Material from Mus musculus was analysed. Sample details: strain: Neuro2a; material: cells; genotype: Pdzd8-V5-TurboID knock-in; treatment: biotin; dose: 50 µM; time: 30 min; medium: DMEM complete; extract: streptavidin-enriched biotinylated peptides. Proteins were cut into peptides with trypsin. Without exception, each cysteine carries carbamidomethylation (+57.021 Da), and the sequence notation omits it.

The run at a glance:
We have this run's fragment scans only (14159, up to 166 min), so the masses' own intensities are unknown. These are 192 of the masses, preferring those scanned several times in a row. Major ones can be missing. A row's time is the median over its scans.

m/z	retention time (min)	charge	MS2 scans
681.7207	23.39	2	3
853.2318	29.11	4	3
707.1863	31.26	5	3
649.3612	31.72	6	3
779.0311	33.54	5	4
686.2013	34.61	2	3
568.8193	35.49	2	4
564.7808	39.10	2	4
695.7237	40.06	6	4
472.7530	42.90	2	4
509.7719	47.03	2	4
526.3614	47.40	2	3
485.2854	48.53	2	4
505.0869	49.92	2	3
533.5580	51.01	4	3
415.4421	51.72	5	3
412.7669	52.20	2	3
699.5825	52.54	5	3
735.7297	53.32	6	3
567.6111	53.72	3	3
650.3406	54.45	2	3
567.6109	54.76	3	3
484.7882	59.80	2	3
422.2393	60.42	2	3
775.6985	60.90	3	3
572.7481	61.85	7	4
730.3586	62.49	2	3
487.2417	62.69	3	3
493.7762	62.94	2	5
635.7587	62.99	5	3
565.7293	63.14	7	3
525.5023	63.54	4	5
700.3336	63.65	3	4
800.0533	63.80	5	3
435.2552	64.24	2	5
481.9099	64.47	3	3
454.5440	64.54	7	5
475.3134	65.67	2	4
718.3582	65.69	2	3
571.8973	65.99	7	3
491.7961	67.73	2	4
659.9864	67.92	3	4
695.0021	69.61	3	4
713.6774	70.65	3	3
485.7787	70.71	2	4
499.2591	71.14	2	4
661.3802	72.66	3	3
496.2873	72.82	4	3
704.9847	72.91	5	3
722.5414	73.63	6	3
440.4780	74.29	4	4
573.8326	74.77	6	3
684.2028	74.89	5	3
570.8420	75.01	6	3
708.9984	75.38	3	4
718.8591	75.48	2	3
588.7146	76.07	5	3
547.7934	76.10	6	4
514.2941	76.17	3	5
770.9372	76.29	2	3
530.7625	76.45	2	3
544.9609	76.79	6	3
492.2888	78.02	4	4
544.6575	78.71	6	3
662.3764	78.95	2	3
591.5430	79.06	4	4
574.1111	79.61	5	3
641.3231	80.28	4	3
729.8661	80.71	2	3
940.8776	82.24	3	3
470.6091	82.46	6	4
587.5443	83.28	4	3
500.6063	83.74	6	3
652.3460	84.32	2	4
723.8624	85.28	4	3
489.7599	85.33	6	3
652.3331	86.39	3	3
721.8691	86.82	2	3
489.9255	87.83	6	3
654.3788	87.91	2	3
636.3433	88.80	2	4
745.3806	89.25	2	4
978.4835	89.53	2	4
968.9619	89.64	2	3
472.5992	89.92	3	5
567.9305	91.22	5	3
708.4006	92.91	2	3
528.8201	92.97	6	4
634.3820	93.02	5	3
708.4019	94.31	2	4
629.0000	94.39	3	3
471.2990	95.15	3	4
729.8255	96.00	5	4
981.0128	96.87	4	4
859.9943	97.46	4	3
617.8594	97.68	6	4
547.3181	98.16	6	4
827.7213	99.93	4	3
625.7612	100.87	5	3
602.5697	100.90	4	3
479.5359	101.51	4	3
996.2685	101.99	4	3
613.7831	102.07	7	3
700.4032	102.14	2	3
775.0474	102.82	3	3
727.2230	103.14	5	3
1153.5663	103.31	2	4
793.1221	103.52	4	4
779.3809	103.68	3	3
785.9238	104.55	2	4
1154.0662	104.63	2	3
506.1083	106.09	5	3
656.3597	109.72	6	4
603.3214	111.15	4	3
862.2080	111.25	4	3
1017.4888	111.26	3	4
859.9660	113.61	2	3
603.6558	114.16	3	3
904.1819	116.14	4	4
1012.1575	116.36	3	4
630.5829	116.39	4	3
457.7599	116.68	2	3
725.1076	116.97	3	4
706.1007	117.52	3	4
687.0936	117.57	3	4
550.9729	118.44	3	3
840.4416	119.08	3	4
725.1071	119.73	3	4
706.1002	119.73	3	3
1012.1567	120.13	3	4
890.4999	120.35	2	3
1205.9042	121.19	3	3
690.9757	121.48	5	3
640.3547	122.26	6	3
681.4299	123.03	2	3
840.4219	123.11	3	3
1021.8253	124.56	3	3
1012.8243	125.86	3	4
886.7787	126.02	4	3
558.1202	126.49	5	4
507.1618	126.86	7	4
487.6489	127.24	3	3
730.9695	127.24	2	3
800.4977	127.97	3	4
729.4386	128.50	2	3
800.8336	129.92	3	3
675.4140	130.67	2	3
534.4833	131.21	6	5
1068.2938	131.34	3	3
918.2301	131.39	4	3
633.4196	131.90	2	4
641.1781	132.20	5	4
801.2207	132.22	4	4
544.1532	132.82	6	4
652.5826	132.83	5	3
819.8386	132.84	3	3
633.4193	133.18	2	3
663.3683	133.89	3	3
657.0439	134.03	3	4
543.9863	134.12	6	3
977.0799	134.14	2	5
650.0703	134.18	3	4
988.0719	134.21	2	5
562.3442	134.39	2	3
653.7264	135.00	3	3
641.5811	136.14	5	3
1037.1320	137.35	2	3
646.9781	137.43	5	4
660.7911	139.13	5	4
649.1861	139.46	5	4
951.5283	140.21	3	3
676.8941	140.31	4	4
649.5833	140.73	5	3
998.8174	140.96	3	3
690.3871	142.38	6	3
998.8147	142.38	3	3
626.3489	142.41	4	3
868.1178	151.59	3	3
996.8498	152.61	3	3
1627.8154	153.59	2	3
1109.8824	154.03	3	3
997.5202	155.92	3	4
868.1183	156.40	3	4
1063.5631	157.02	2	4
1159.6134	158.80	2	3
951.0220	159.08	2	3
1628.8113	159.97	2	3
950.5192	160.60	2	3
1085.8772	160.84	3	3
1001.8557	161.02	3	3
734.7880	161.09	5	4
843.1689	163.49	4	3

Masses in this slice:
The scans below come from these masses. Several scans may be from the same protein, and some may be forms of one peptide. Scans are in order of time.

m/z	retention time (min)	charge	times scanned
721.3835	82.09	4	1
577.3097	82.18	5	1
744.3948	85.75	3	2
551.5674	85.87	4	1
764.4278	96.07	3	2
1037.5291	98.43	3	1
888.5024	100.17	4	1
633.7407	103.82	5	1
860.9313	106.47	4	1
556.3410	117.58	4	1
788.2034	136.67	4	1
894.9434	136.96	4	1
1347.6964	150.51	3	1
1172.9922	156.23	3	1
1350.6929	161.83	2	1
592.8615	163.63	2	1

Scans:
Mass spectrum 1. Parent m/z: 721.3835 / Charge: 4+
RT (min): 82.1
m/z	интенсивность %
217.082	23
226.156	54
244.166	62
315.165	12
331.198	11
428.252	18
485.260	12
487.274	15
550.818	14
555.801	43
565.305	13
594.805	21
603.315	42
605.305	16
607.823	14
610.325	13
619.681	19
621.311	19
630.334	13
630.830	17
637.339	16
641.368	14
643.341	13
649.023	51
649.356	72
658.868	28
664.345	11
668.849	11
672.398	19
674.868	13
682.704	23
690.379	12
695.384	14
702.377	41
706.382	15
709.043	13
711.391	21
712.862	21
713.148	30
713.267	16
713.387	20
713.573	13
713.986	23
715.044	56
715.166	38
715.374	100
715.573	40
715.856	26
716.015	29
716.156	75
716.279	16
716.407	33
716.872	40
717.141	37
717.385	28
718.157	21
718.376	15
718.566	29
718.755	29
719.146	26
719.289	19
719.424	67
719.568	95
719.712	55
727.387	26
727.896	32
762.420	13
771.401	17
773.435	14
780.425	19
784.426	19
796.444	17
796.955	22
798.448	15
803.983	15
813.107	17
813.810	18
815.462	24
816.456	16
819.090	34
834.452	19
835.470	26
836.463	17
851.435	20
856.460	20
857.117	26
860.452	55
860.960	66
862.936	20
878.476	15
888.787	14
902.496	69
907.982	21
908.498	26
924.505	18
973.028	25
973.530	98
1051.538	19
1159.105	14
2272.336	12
Peptide candidates:
- DAKLHSSSLQFTLHCALQANRTALAK at M+1 [likely]
From: Leucine-rich PPR motif-containing protein, mitochondrial (Lrpprc, Q6PB66), if the peptide is right
Ions assigned: 315.165 is b3 | 428.252 is b4 | 485.260 is y13^3 | 565.305 is b5 | 607.823 is b11^2 | 658.868 is y12^2 | 715.044 is y19^3 | 715.374 is y19^3+i | 716.872 is precursor-NH3^4 | 718.376 is y13-H2O^2 | 727.387 is y13^2 | 834.452 is y15^2 | 856.460 is y23^3 | 888.787 is b24^3 | 907.982 is y16^2 | 1159.105 is y21^2

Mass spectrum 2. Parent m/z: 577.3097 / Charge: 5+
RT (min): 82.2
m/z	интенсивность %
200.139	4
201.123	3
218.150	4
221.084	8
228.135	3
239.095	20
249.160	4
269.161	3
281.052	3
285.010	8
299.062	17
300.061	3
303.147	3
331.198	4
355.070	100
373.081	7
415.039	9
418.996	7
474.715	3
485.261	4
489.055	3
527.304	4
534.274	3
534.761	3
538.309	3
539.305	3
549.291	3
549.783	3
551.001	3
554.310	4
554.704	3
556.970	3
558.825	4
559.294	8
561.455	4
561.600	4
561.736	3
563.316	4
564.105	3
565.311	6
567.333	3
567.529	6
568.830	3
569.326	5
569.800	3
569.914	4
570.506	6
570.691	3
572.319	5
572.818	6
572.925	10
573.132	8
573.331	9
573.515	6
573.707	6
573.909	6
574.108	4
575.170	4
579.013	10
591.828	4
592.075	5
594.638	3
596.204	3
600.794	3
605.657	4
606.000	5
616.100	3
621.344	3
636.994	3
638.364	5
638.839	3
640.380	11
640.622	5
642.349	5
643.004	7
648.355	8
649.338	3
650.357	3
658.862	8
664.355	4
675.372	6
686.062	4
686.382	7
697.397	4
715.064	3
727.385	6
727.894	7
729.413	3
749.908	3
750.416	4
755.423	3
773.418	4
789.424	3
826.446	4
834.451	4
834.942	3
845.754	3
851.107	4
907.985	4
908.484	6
Peptide candidates:
- DAKLHSSSLQFTLHCALQANRTALAK at M+1 [likely]
From: Leucine-rich PPR motif-containing protein, mitochondrial (Lrpprc, Q6PB66), if the peptide is right
Ions assigned: 200.139 is y2-H2O | 201.123 is y2-NH3 | 218.150 is y2 | 485.261 is y13^3 | 534.274 is b10^2 | 565.311 is b5 | 573.515 is precursor-H2O^5 | 573.707 is precursor-NH3^5 | 573.909 is precursor-NH3^5+i | 574.108 is precursor-NH3^5+2i | 605.657 is y16^3 | 648.355 is y17^3 | 649.338 is b12-H2O^2 | 650.357 is y12-NH3^2 | 658.862 is y12^2 | 715.064 is y19^3 | 727.385 is y13^2 | 834.451 is y15^2 | 851.107 is b23^3 | 907.985 is y16^2 | 908.484 is y16^2+i

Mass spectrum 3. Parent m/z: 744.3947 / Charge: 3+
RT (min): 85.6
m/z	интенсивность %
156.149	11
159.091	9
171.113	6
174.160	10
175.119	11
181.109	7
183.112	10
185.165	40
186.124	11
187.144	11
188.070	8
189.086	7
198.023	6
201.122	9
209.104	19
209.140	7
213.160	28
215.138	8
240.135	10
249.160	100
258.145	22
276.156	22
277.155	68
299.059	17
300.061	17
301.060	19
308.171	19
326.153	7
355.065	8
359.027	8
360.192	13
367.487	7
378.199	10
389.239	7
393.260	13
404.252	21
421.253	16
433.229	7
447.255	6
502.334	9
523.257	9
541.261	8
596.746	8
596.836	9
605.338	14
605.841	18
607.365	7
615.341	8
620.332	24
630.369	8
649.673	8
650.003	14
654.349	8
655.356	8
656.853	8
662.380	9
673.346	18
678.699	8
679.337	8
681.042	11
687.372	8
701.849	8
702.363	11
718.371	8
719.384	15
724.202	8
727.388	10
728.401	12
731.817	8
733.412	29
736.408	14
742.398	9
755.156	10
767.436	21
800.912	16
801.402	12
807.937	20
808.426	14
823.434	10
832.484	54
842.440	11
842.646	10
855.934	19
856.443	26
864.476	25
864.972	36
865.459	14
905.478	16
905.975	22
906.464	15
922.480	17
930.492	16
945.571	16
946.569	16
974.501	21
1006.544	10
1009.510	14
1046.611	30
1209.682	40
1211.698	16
Peptide candidates:
- LVAHVSWELQHYHQLLEK at M+1 [likely]
- LVAHVSWELQ(+0.98)HYHQLLEK [unlikely]
From: Methionine--tRNA ligase, cytoplasmic (Mars1, Q68FL6)
Ions assigned (first sequence): 159.091 is Imm-W | 185.165 is a2 | 213.160 is b2 | 258.145 is y2-H2O | 276.156 is y2 | 389.239 is y3 | 393.260 is a4 | 421.253 is b4 | 607.365 is b6 | 673.346 is y16^3 | 719.384 is y11^2 | 767.436 is y6 | 800.912 is b13^2 | 855.934 is y13^2 | 856.443 is y13^2+i | 905.478 is y14^2 | 905.975 is y14^2+i | 922.480 is b8 | 930.492 is y7 | 1009.510 is y16^2

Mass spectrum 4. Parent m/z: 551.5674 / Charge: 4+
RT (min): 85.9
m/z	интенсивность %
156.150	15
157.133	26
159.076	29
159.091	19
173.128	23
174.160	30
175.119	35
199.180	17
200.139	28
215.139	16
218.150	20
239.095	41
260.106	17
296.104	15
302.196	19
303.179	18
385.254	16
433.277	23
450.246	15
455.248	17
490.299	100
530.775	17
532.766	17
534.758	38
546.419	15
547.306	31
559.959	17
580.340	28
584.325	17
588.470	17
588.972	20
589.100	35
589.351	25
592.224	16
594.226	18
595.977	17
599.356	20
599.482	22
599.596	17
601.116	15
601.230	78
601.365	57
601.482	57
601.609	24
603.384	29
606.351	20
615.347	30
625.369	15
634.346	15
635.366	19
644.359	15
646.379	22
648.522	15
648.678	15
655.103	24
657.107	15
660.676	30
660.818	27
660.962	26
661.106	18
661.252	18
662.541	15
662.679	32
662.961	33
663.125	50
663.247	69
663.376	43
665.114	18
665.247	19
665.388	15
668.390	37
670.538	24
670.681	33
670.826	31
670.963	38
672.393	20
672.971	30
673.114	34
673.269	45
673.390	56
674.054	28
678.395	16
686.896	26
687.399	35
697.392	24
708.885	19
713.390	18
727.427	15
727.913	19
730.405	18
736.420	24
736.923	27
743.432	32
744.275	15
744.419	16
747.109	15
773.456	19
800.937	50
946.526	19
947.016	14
Peptide candidates:
- LAKYNQILRIEEELGSKAK [probable]
From: Alpha-enolase (Eno1, P17182)
Ions assigned: 157.133 is a2 | 200.139 is y2-H2O | 218.150 is y2 | 302.196 is y6^2 | 433.277 is y4 | 490.299 is y5 | 547.306 is precursor-NH3^4 | 603.384 is y6 | 686.896 is y12^2 | 687.399 is y12^2+i | 697.392 is y18^3 | 736.420 is b12^2 | 736.923 is b12^2+i | 743.432 is y13^2 | 800.937 is b13^2

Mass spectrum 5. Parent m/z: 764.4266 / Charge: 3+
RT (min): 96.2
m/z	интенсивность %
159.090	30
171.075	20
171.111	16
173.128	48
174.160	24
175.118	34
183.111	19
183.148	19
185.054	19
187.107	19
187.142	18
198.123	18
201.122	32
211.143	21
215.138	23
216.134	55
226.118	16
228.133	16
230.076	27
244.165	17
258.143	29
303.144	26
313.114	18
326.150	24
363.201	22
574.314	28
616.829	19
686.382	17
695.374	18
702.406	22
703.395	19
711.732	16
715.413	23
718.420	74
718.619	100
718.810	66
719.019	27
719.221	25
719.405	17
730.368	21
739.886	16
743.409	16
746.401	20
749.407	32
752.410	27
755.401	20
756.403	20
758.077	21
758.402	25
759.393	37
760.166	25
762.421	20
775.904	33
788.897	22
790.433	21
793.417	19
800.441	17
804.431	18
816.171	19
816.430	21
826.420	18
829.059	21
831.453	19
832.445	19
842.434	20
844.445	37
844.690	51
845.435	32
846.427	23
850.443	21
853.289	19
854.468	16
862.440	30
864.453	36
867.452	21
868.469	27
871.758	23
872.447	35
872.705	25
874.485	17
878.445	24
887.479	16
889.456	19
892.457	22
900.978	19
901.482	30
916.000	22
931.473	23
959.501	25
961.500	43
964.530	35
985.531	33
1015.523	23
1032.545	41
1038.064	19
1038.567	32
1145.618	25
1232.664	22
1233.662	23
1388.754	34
Peptide candidates:
- SKFGANAILGVSLAVCKAGAVEK at M+1 [probable]
From: Alpha-enolase (Eno1, P17182)
Ions assigned: 198.123 is b2-H2O | 216.134 is b2 | 228.133 is int. GAV | 258.143 is y2-H2O | 363.201 is b3 | 574.314 is y6 | 616.829 is y12^2 | 702.406 is y7 | 758.077 is precursor-H2O^3 | 758.402 is precursor-NH3^3 | 844.445 is y8-H2O | 850.443 is b17-NH3^2 | 862.440 is y8 | 961.500 is y9 | 964.530 is y20^2 | 1015.523 is y10-NH3 | 1032.545 is y10 | 1038.064 is y21^2 | 1038.567 is y21^2+i | 1145.618 is b12 | 1232.664 is y12 | 1233.662 is y12+i | 1388.754 is y14

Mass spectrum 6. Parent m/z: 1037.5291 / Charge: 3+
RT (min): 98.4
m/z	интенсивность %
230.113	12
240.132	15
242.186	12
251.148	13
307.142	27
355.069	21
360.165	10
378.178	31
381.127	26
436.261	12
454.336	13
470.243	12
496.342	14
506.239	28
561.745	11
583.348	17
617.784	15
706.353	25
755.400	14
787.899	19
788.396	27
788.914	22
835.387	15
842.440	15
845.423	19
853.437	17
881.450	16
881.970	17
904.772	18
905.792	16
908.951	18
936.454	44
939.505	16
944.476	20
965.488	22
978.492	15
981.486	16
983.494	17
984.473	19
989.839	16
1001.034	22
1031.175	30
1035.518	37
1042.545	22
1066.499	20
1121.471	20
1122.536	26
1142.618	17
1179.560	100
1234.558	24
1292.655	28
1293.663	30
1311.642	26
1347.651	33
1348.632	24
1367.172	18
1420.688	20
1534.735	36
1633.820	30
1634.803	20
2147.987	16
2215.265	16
Peptide candidates:
- AASEKSCNCLLLKVNQIGSVTESLQACK at M+2 [confident]
From: Alpha-enolase (Eno1, P17182)
Ions assigned: 230.113 is b3 | 242.186 is int. LK | 307.142 is y2 | 378.178 is y3 | 454.336 is int. LLKV | 506.239 is y4 | 617.784 is b11^2 | 706.353 is y6 | 787.899 is b14^2 | 788.396 is b14^2+i | 835.387 is y7 | 881.450 is y16^2 | 908.951 is b16^2 | 936.454 is y8 | 965.488 is b17^2 | 1031.175 is precursor-NH3^3 | 1035.518 is y9 | 1121.471 is b10 | 1122.536 is y10 | 1179.560 is y11 | 1234.558 is b11 | 1292.655 is y12 | 1293.663 is b24-NH3^2 | 1311.642 is y23^2 | 1347.651 is b12 | 1367.172 is y24-NH3^2 | 1420.688 is y13 | 1534.735 is y14 | 1633.820 is y15

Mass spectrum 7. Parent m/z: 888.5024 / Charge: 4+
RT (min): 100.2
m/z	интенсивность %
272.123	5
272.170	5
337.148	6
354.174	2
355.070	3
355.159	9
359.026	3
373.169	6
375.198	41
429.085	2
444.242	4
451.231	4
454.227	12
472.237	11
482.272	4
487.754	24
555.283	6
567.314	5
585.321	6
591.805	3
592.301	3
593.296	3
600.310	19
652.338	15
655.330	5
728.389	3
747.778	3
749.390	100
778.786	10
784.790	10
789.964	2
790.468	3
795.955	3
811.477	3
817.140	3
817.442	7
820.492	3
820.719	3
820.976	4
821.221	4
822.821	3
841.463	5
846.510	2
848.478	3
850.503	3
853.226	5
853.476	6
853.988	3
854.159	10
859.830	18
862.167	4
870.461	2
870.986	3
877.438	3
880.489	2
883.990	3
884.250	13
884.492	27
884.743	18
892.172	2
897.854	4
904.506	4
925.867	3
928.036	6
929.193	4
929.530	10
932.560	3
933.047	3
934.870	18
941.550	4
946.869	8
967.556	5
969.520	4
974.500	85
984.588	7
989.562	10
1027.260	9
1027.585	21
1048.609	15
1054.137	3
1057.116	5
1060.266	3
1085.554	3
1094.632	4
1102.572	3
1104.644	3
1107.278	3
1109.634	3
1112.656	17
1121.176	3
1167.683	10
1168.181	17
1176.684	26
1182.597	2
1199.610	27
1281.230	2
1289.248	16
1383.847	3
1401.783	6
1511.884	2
Peptide candidates:
- AAETVLKQQGVLALRLYLQKQPQPQPPPPEGR [confident]
From: Methionine--tRNA ligase, cytoplasmic (Mars1, Q68FL6)
Ions assigned: 272.123 is b3 | 354.174 is int. QPQ | 355.159 is b4-H2O | 373.169 is b4 | 375.198 is y7^2 | 444.242 is a5 | 451.231 is int. QPQP | 454.227 is b5-H2O | 472.237 is b5 | 482.272 is int. QKQP | 487.754 is y9^2 | 555.283 is y5 | 567.314 is b6-H2O | 585.321 is b6 | 591.805 is y11-NH3^2 | 592.301 is y11-NH3^2+i | 600.310 is y11^2 | 652.338 is y6 | 655.330 is y12-H2O^2 | 728.389 is y13^2 | 749.390 is y7 | 784.790 is b21^3 | 789.964 is b15^2 | 790.468 is b15^2+i | 817.140 is b22^3 | 820.719 is y29^4 | 820.976 is y29^4+i | 821.221 is y29^4+2i | 841.463 is b8 | 846.510 is b16^2 | 859.830 is b23^3 | 877.438 is y8 | 883.990 is precursor-H2O^4 | 884.250 is precursor-NH3^4 | 892.172 is b24^3 | 928.036 is b17^2 | 934.870 is b25^3 | 946.869 is y25^3 | 969.520 is b9 | 974.500 is y9 | 984.588 is b18^2 | 989.562 is y26^3 | 1027.260 is y27^3 | 1027.585 is y27^3+i | 1048.609 is b19^2 | 1060.266 is y28^3 | 1102.572 is y10 | 1107.278 is b30^3 | 1112.656 is b20^2 | 1167.683 is b21-H2O^2 | 1168.181 is b21-NH3^2 | 1176.684 is b21^2 | 1182.597 is y11-NH3 | 1199.610 is y11 | 1289.248 is b23^2 | 1401.783 is b25^2

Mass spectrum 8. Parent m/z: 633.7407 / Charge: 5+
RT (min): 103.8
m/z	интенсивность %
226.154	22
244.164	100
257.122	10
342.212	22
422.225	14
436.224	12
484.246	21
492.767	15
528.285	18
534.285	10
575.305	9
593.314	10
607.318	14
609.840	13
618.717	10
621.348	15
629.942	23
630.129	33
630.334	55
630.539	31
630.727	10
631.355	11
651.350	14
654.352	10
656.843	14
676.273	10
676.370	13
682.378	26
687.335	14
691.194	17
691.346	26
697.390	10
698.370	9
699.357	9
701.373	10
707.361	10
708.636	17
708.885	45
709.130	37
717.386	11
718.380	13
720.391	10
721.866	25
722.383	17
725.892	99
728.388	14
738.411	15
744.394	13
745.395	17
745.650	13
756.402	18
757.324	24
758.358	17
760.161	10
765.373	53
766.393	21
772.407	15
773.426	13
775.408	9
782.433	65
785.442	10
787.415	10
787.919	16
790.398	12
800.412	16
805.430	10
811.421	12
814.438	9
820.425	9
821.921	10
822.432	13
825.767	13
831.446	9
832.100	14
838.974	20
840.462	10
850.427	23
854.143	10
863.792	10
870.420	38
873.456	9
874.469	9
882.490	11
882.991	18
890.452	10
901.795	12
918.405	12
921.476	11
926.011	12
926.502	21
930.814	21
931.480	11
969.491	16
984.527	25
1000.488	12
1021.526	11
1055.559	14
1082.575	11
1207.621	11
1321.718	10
Peptide candidates:
- ALLERCGAIAEQSSLLSVFCLRTSQKPK at M+2 [probable]
- ALLERCGAIAEQ(+0.98)SSLLSVFCLRTSQKPK at M+1 [unlikely]
From: Leucine-rich PPR motif-containing protein, mitochondrial (Lrpprc, Q6PB66)
Ions assigned (first sequence): 226.154 is y2-H2O | 244.164 is y2 | 422.225 is y10^3 | 436.224 is b8^2 | 484.246 is b9-NH3^2 | 492.767 is b9^2 | 528.285 is b10^2 | 629.942 is precursor-NH3^5 | 656.843 is b12^2 | 682.378 is y11^2 | 691.346 is b13-H2O^2 | 717.386 is y12-NH3^2 | 725.892 is y12^2 | 772.407 is a7 | 773.426 is y13-H2O^2 | 782.433 is y13^2 | 800.412 is b7 | 825.767 is b22^3 | 838.974 is y14^2 | 882.490 is y15^2 | 882.991 is y15^2+i | 926.011 is y16^2 | 984.527 is b9 | 1055.559 is b10

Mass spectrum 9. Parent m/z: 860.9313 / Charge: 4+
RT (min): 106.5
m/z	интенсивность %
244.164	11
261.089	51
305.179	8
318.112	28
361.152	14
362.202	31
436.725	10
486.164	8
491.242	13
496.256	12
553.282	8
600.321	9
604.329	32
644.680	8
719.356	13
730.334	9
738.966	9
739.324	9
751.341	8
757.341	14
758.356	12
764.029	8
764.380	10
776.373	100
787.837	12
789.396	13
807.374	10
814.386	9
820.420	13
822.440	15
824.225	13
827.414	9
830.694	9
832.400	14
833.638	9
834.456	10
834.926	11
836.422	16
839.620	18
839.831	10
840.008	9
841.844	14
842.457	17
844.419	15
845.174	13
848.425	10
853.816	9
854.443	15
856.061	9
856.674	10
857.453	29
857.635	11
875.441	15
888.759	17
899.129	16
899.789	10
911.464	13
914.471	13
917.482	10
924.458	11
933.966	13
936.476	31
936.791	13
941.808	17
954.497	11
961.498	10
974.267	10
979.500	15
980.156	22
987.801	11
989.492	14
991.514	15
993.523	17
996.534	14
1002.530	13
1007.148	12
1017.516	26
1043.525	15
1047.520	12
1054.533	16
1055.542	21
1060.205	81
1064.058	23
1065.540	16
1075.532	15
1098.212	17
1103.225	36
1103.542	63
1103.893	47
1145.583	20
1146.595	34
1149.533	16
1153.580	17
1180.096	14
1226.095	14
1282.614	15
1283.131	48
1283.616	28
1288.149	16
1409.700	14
Peptide candidates:
- MEGANIQPNRVTYQRLIAAYCNVGDIEGASK at M+2 [confident]
From: Leucine-rich PPR motif-containing protein, mitochondrial (Lrpprc, Q6PB66)
Ions assigned: 261.089 is b2 | 305.179 is y3 | 318.112 is b3 | 362.202 is y4 | 486.164 is b5-NH3 | 491.242 is y5 | 604.329 is y6 | 719.356 is y7 | 758.356 is y8-H2O | 776.373 is y8 | 832.400 is y16-NH3^2 | 875.441 is y9 | 899.129 is y24^3 | 936.476 is b16^2 | 941.808 is y25^3 | 979.500 is y26^3 | 989.492 is y10 | 1017.516 is y27^3 | 1055.542 is b19-NH3^2 | 1060.205 is y29^3 | 1064.058 is b19^2 | 1098.212 is b30^3 | 1103.225 is y30^3 | 1145.583 is b20^2 | 1149.533 is y11 | 1282.614 is b22^2

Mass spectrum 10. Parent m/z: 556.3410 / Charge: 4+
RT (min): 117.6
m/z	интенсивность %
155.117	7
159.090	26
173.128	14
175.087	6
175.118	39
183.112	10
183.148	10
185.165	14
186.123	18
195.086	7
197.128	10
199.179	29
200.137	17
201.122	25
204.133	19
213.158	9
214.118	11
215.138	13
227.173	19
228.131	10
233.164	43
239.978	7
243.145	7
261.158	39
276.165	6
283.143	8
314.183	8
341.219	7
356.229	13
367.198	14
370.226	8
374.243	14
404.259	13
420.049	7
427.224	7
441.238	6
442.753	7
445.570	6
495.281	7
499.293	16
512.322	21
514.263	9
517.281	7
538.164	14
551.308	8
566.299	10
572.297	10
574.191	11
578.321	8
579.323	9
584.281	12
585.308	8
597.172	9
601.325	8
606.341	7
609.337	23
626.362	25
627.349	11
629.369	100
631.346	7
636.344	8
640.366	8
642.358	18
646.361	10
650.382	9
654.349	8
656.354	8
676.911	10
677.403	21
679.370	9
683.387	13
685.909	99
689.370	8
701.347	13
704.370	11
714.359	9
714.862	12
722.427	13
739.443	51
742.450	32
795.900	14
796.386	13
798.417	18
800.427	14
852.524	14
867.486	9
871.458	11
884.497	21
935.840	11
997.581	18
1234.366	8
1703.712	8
Peptide candidates:
- AKVNVNLLIFLLNKKFYGK [confident]
From: Ras GTPase-activating-like protein IQGAP1 (Iqgap1, Q9JKF1)
Ions assigned: 183.112 is b2-NH3 | 186.123 is y2-H2O | 199.179 is int. LL-CO | 200.137 is b2 | 204.133 is y2 | 214.118 is int. VN | 227.173 is int. LL | 228.131 is int. NL | 233.164 is int. IF-CO | 243.145 is int. NK | 261.158 is int. IF | 341.219 is int. NLL | 356.229 is int. LNK | 367.198 is y3 | 370.226 is b7^2 | 374.243 is int. LIF | 442.753 is y7^2 | 499.293 is y8^2 | 512.322 is b5 | 514.263 is y4 | 609.337 is b6-NH3 | 626.362 is b6 | 629.369 is y10^2 | 642.358 is y5 | 677.403 is y11-NH3^2 | 685.909 is y11^2 | 722.427 is b7-NH3 | 739.443 is b7 | 742.450 is y12^2 | 852.524 is b8 | 884.497 is y7 | 997.581 is y8

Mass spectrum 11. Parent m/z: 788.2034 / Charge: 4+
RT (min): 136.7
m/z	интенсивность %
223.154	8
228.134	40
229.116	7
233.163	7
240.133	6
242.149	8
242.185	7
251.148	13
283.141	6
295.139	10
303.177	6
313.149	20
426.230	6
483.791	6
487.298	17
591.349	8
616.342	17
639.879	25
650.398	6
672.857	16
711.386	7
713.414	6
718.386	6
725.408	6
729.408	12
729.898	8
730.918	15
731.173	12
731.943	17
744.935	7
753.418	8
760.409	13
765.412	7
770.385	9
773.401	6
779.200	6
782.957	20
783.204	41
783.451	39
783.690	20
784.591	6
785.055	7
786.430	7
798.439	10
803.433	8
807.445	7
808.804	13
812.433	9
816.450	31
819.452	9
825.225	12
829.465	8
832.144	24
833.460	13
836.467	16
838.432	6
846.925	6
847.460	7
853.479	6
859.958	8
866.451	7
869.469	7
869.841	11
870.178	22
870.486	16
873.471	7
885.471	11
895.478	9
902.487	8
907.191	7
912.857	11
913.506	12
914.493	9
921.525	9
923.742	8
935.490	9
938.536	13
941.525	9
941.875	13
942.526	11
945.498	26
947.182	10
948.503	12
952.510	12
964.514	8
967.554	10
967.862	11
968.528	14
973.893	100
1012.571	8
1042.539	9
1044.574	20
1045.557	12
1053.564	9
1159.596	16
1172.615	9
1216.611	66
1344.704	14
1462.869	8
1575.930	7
Peptide candidates:
- QVPSQIAVTRLIQALALKGDVESIEAIQR at M+3 [possible]
- Q(+0.98)VPSQIAVTRLIQALALKGDVESIEAIQR at M+2 [unlikely]
- QVPSQ(+0.98)IAVTRLIQALALKGDVESIEAIQR at M+2 [unlikely]
- QVPSQIAVTRLIQ(+0.98)ALALKGDVESIEAIQR at M+2 [unlikely]
From: Leucine-rich PPR motif-containing protein, mitochondrial (Lrpprc, Q6PB66)
Ions assigned (first sequence): 228.134 is b2 | 295.139 is int. PSQ-H2O | 303.177 is y2 | 313.149 is int. PSQ | 426.230 is int. PSQI | 487.298 is y4 | 616.342 is y5 | 672.857 is y12^2 | 729.408 is y13^2 | 744.935 is b14-NH3^2 | 782.957 is precursor-H2O^4 | 783.204 is precursor-NH3^4 | 783.451 is precursor-NH3^4+i | 798.439 is y7-H2O | 816.450 is y7 | 832.144 is y23^3 | 869.841 is y24^3 | 870.178 is y24^3+i | 941.525 is y26^3 | 945.498 is y8 | 968.528 is y18-H2O^2 | 973.893 is y27^3 | 1044.574 is y9 | 1159.596 is y10 | 1216.611 is y11 | 1344.704 is y12

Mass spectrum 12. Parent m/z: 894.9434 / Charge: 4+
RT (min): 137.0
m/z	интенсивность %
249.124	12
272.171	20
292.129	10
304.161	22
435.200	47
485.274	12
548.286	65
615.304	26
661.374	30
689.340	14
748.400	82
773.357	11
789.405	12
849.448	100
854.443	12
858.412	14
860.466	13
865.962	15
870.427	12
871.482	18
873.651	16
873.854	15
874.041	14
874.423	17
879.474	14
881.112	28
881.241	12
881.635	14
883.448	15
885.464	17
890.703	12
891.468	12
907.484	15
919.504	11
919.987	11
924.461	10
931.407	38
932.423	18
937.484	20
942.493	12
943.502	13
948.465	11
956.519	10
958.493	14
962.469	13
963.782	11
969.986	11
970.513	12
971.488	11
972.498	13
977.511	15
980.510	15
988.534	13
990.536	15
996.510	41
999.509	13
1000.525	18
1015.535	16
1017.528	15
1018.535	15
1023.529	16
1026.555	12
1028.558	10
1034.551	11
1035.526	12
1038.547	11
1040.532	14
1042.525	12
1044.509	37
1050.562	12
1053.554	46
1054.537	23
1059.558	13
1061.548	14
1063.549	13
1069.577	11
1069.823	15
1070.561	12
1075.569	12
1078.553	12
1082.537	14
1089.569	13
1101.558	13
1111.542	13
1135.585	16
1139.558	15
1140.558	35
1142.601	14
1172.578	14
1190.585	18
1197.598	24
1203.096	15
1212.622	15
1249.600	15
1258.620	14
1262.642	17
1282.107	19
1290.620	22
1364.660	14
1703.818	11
Peptide candidates:
- K(+42.01)LSDQCTGLQGFLVFHSFGGGTGSGFTSLLMER [likely]
- (+42.01)-KLSDQCTGLQGFLVFHSFGGGTGSGFTSLLMER [unlikely]
From: Tubulin alpha-4A chain (Tuba4a, P68368)
Ions assigned (first sequence): 292.129 is int. SFG | 304.161 is y2 | 435.200 is y3 | 548.286 is y4 | 661.374 is y5 | 689.340 is b12^2 | 748.400 is y6 | 849.448 is y7 | 932.423 is b8 | 937.484 is b16^2 | 996.510 is y8 | 1035.526 is y9-H2O | 1053.554 is y9 | 1054.537 is b18^2 | 1111.542 is b20^2 | 1140.558 is y10 | 1190.585 is b22^2 | 1197.598 is y11 | 1282.107 is b25-H2O^2 | 1364.660 is b26^2 | 1703.818 is y17

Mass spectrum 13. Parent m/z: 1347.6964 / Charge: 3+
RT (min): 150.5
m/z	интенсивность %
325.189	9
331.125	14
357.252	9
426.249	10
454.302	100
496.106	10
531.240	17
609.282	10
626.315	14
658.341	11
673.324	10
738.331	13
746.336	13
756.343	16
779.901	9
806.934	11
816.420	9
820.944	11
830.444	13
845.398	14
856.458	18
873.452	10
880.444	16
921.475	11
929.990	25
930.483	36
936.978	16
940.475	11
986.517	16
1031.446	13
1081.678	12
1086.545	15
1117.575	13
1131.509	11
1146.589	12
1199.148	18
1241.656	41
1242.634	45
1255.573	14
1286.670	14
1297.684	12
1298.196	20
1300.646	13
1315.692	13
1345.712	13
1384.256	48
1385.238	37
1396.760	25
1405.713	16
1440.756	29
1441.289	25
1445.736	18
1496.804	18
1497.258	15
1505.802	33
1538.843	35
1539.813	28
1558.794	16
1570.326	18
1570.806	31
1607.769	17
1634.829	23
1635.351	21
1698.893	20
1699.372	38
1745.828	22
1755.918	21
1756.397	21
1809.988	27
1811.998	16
Peptide candidates:
- TVSNELEEEELATLSEEDIVTAVAAWEKGLESLPPLK at M+1 [probable]
From: Methionine--tRNA ligase, cytoplasmic (Mars1, Q68FL6)
Ions assigned: 331.125 is int. SNE | 357.252 is y3 | 454.302 is y4 | 531.240 is b5 | 626.315 is b6-H2O | 756.343 is b7-NH3 | 1031.446 is b9 | 1081.678 is y10 | 1241.656 is y23^2 | 1255.573 is b11-H2O | 1298.196 is y24^2 | 1384.256 is y26^2 | 1396.760 is y12 | 1440.756 is y27^2 | 1496.804 is y28-NH3^2 | 1538.843 is y14 | 1698.893 is y31^2 | 1809.988 is y17

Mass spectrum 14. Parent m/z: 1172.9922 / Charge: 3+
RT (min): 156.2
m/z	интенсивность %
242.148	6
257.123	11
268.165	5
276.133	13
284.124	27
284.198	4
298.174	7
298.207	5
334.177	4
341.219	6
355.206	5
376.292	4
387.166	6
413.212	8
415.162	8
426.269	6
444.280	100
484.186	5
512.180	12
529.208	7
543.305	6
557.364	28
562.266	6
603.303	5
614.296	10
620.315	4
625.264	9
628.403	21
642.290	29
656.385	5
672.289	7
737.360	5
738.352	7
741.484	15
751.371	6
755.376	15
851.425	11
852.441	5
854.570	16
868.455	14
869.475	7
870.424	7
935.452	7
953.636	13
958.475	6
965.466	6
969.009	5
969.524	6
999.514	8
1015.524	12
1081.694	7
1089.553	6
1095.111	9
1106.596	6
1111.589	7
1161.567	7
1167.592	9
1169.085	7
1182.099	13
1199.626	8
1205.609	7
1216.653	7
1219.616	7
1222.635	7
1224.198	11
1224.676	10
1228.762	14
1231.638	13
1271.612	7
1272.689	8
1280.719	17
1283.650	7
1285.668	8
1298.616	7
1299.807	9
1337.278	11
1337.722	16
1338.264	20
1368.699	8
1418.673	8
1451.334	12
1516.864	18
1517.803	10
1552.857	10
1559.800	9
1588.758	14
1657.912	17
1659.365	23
Peptide candidates:
- SIPDAMNLILFLATEKLEDTAFQVLLALPLSK at M+2 [likely]
- SIPDAMN(+0.98)LILFLATEKLEDTAFQVLLALPLSK at M+1 [unlikely]
From: Leucine-rich PPR motif-containing protein, mitochondrial (Lrpprc, Q6PB66)
Ions assigned (first sequence): 284.124 is int. PDA | 298.174 is b3 | 341.219 is int. NLI | 415.162 is int. PDAM | 426.269 is y4-H2O | 444.280 is y4 | 529.208 is int. PDAMN | 557.364 is y5 | 628.403 is y6 | 642.290 is int. PDAMNL | 741.484 is y7 | 854.570 is y8 | 953.636 is y9 | 1081.694 is y10 | 1224.198 is y22^2 | 1228.762 is y11 | 1280.719 is y23^2 | 1299.807 is y12 | 1337.278 is y24^2 | 1657.912 is y30^2

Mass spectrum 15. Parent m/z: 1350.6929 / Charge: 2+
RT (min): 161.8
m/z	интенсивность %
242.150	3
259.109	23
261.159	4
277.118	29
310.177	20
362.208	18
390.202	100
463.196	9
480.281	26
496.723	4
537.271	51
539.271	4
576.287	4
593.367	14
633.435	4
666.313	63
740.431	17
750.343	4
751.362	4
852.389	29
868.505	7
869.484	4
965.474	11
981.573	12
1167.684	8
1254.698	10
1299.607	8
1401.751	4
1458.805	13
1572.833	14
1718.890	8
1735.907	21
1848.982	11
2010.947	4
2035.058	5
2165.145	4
Peptide candidates:
- (+42.01)-SFIFEWIYNGFSSVLQFLGLYK [confident]
From: Small COPII coat GTPase SAR1A (Sar1a, P36536)
Ions assigned: 242.150 is int. LQ | 259.109 is b2-H2O | 261.159 is int. FI | 277.118 is b2 | 310.177 is y2 | 362.208 is a3 | 390.202 is b3 | 463.196 is int. FEW | 480.281 is y4 | 537.271 is b4 | 593.367 is y5 | 666.313 is b5 | 740.431 is y6 | 852.389 is b6 | 868.505 is y7 | 965.474 is b7 | 981.573 is y8 | 1167.684 is y10 | 1254.698 is y11 | 1299.607 is b10 | 1401.751 is y12 | 1458.805 is y13 | 1572.833 is y14 | 1718.890 is y15-NH3 | 1735.907 is y15 | 1848.982 is y16 | 2035.058 is y17

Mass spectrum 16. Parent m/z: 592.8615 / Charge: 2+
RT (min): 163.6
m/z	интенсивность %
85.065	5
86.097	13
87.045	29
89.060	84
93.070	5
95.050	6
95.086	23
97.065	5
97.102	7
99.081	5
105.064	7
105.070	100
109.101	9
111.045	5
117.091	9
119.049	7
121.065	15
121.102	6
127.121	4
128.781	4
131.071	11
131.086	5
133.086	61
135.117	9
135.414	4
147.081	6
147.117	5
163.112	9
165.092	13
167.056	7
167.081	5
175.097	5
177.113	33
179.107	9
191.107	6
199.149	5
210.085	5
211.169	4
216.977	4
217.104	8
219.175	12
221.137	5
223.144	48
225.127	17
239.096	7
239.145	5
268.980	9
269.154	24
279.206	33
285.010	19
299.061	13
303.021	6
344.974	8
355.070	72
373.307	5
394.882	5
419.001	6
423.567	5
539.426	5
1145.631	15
Peptide candidates: no peptide assigned

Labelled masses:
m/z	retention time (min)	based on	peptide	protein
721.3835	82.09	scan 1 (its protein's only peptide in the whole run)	DAKLHSSSLQFTLHCALQANRTALAK at M+1 (uncertain)	Lrpprc, if the peptide is right (rests on one peptide)
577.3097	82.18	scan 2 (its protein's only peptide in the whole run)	DAKLHSSSLQFTLHCALQANRTALAK at M+1 (uncertain)	Lrpprc, if the peptide is right (rests on one peptide)
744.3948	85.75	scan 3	LVAHVSWELQHYHQLLEK at M+1 (uncertain)	Mars1
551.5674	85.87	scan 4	LAKYNQILRIEEELGSKAK	Eno1
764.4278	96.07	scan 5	SKFGANAILGVSLAVCKAGAVEK at M+1	Eno1
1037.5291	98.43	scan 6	AASEKSCNCLLLKVNQIGSVTESLQACK at M+2	Eno1
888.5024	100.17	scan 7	AAETVLKQQGVLALRLYLQKQPQPQPPPPEGR	Mars1
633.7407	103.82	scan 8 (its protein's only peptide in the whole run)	ALLERCGAIAEQSSLLSVFCLRTSQKPK at M+2	Lrpprc (rests on one peptide)
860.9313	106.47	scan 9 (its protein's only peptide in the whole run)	MEGANIQPNRVTYQRLIAAYCNVGDIEGASK at M+2	Lrpprc (rests on one peptide)
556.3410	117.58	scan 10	AKVNVNLLIFLLNKKFYGK	Iqgap1
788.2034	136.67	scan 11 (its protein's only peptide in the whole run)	QVPSQIAVTRLIQALALKGDVESIEAIQR at M+3 (uncertain)	Lrpprc (rests on one peptide)
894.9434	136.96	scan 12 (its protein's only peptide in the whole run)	K(+42.01)LSDQCTGLQGFLVFHSFGGGTGSGFTSLLMER (site uncertain)	Tuba4a (rests on one peptide)
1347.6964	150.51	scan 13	TVSNELEEEELATLSEEDIVTAVAAWEKGLESLPPLK at M+1	Mars1
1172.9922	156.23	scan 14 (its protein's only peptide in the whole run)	SIPDAMNLILFLATEKLEDTAFQVLLALPLSK at M+2 (uncertain)	Lrpprc (rests on one peptide)
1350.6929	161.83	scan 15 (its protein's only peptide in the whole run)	(+42.01)-SFIFEWIYNGFSSVLQFLGLYK	Sar1a (rests on one peptide)
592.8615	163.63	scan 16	unassigned	-

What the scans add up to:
- Scans 3, 7 and 13: 3 peptides of Methionine--tRNA ligase, cytoplasmic (Mars1, Q68FL6). These scans cover residues 185-253 and 683-700 of its 902 residues.
- Scans 4, 5 and 6: 3 peptides of Alpha-enolase (Eno1, P17182). These scans cover residues 104-126, 331-358 and 404-422 of its 434 residues.
- Scans 8, 9, 11 and 14: 4 peptides of Leucine-rich PPR motif-containing protein, mitochondrial (Lrpprc, Q6PB66). These scans cover residues 187-217, 333-364, 1134-1162 and 1270-1297 of its 1392 residues. Scans 1 and 2 may belong here too.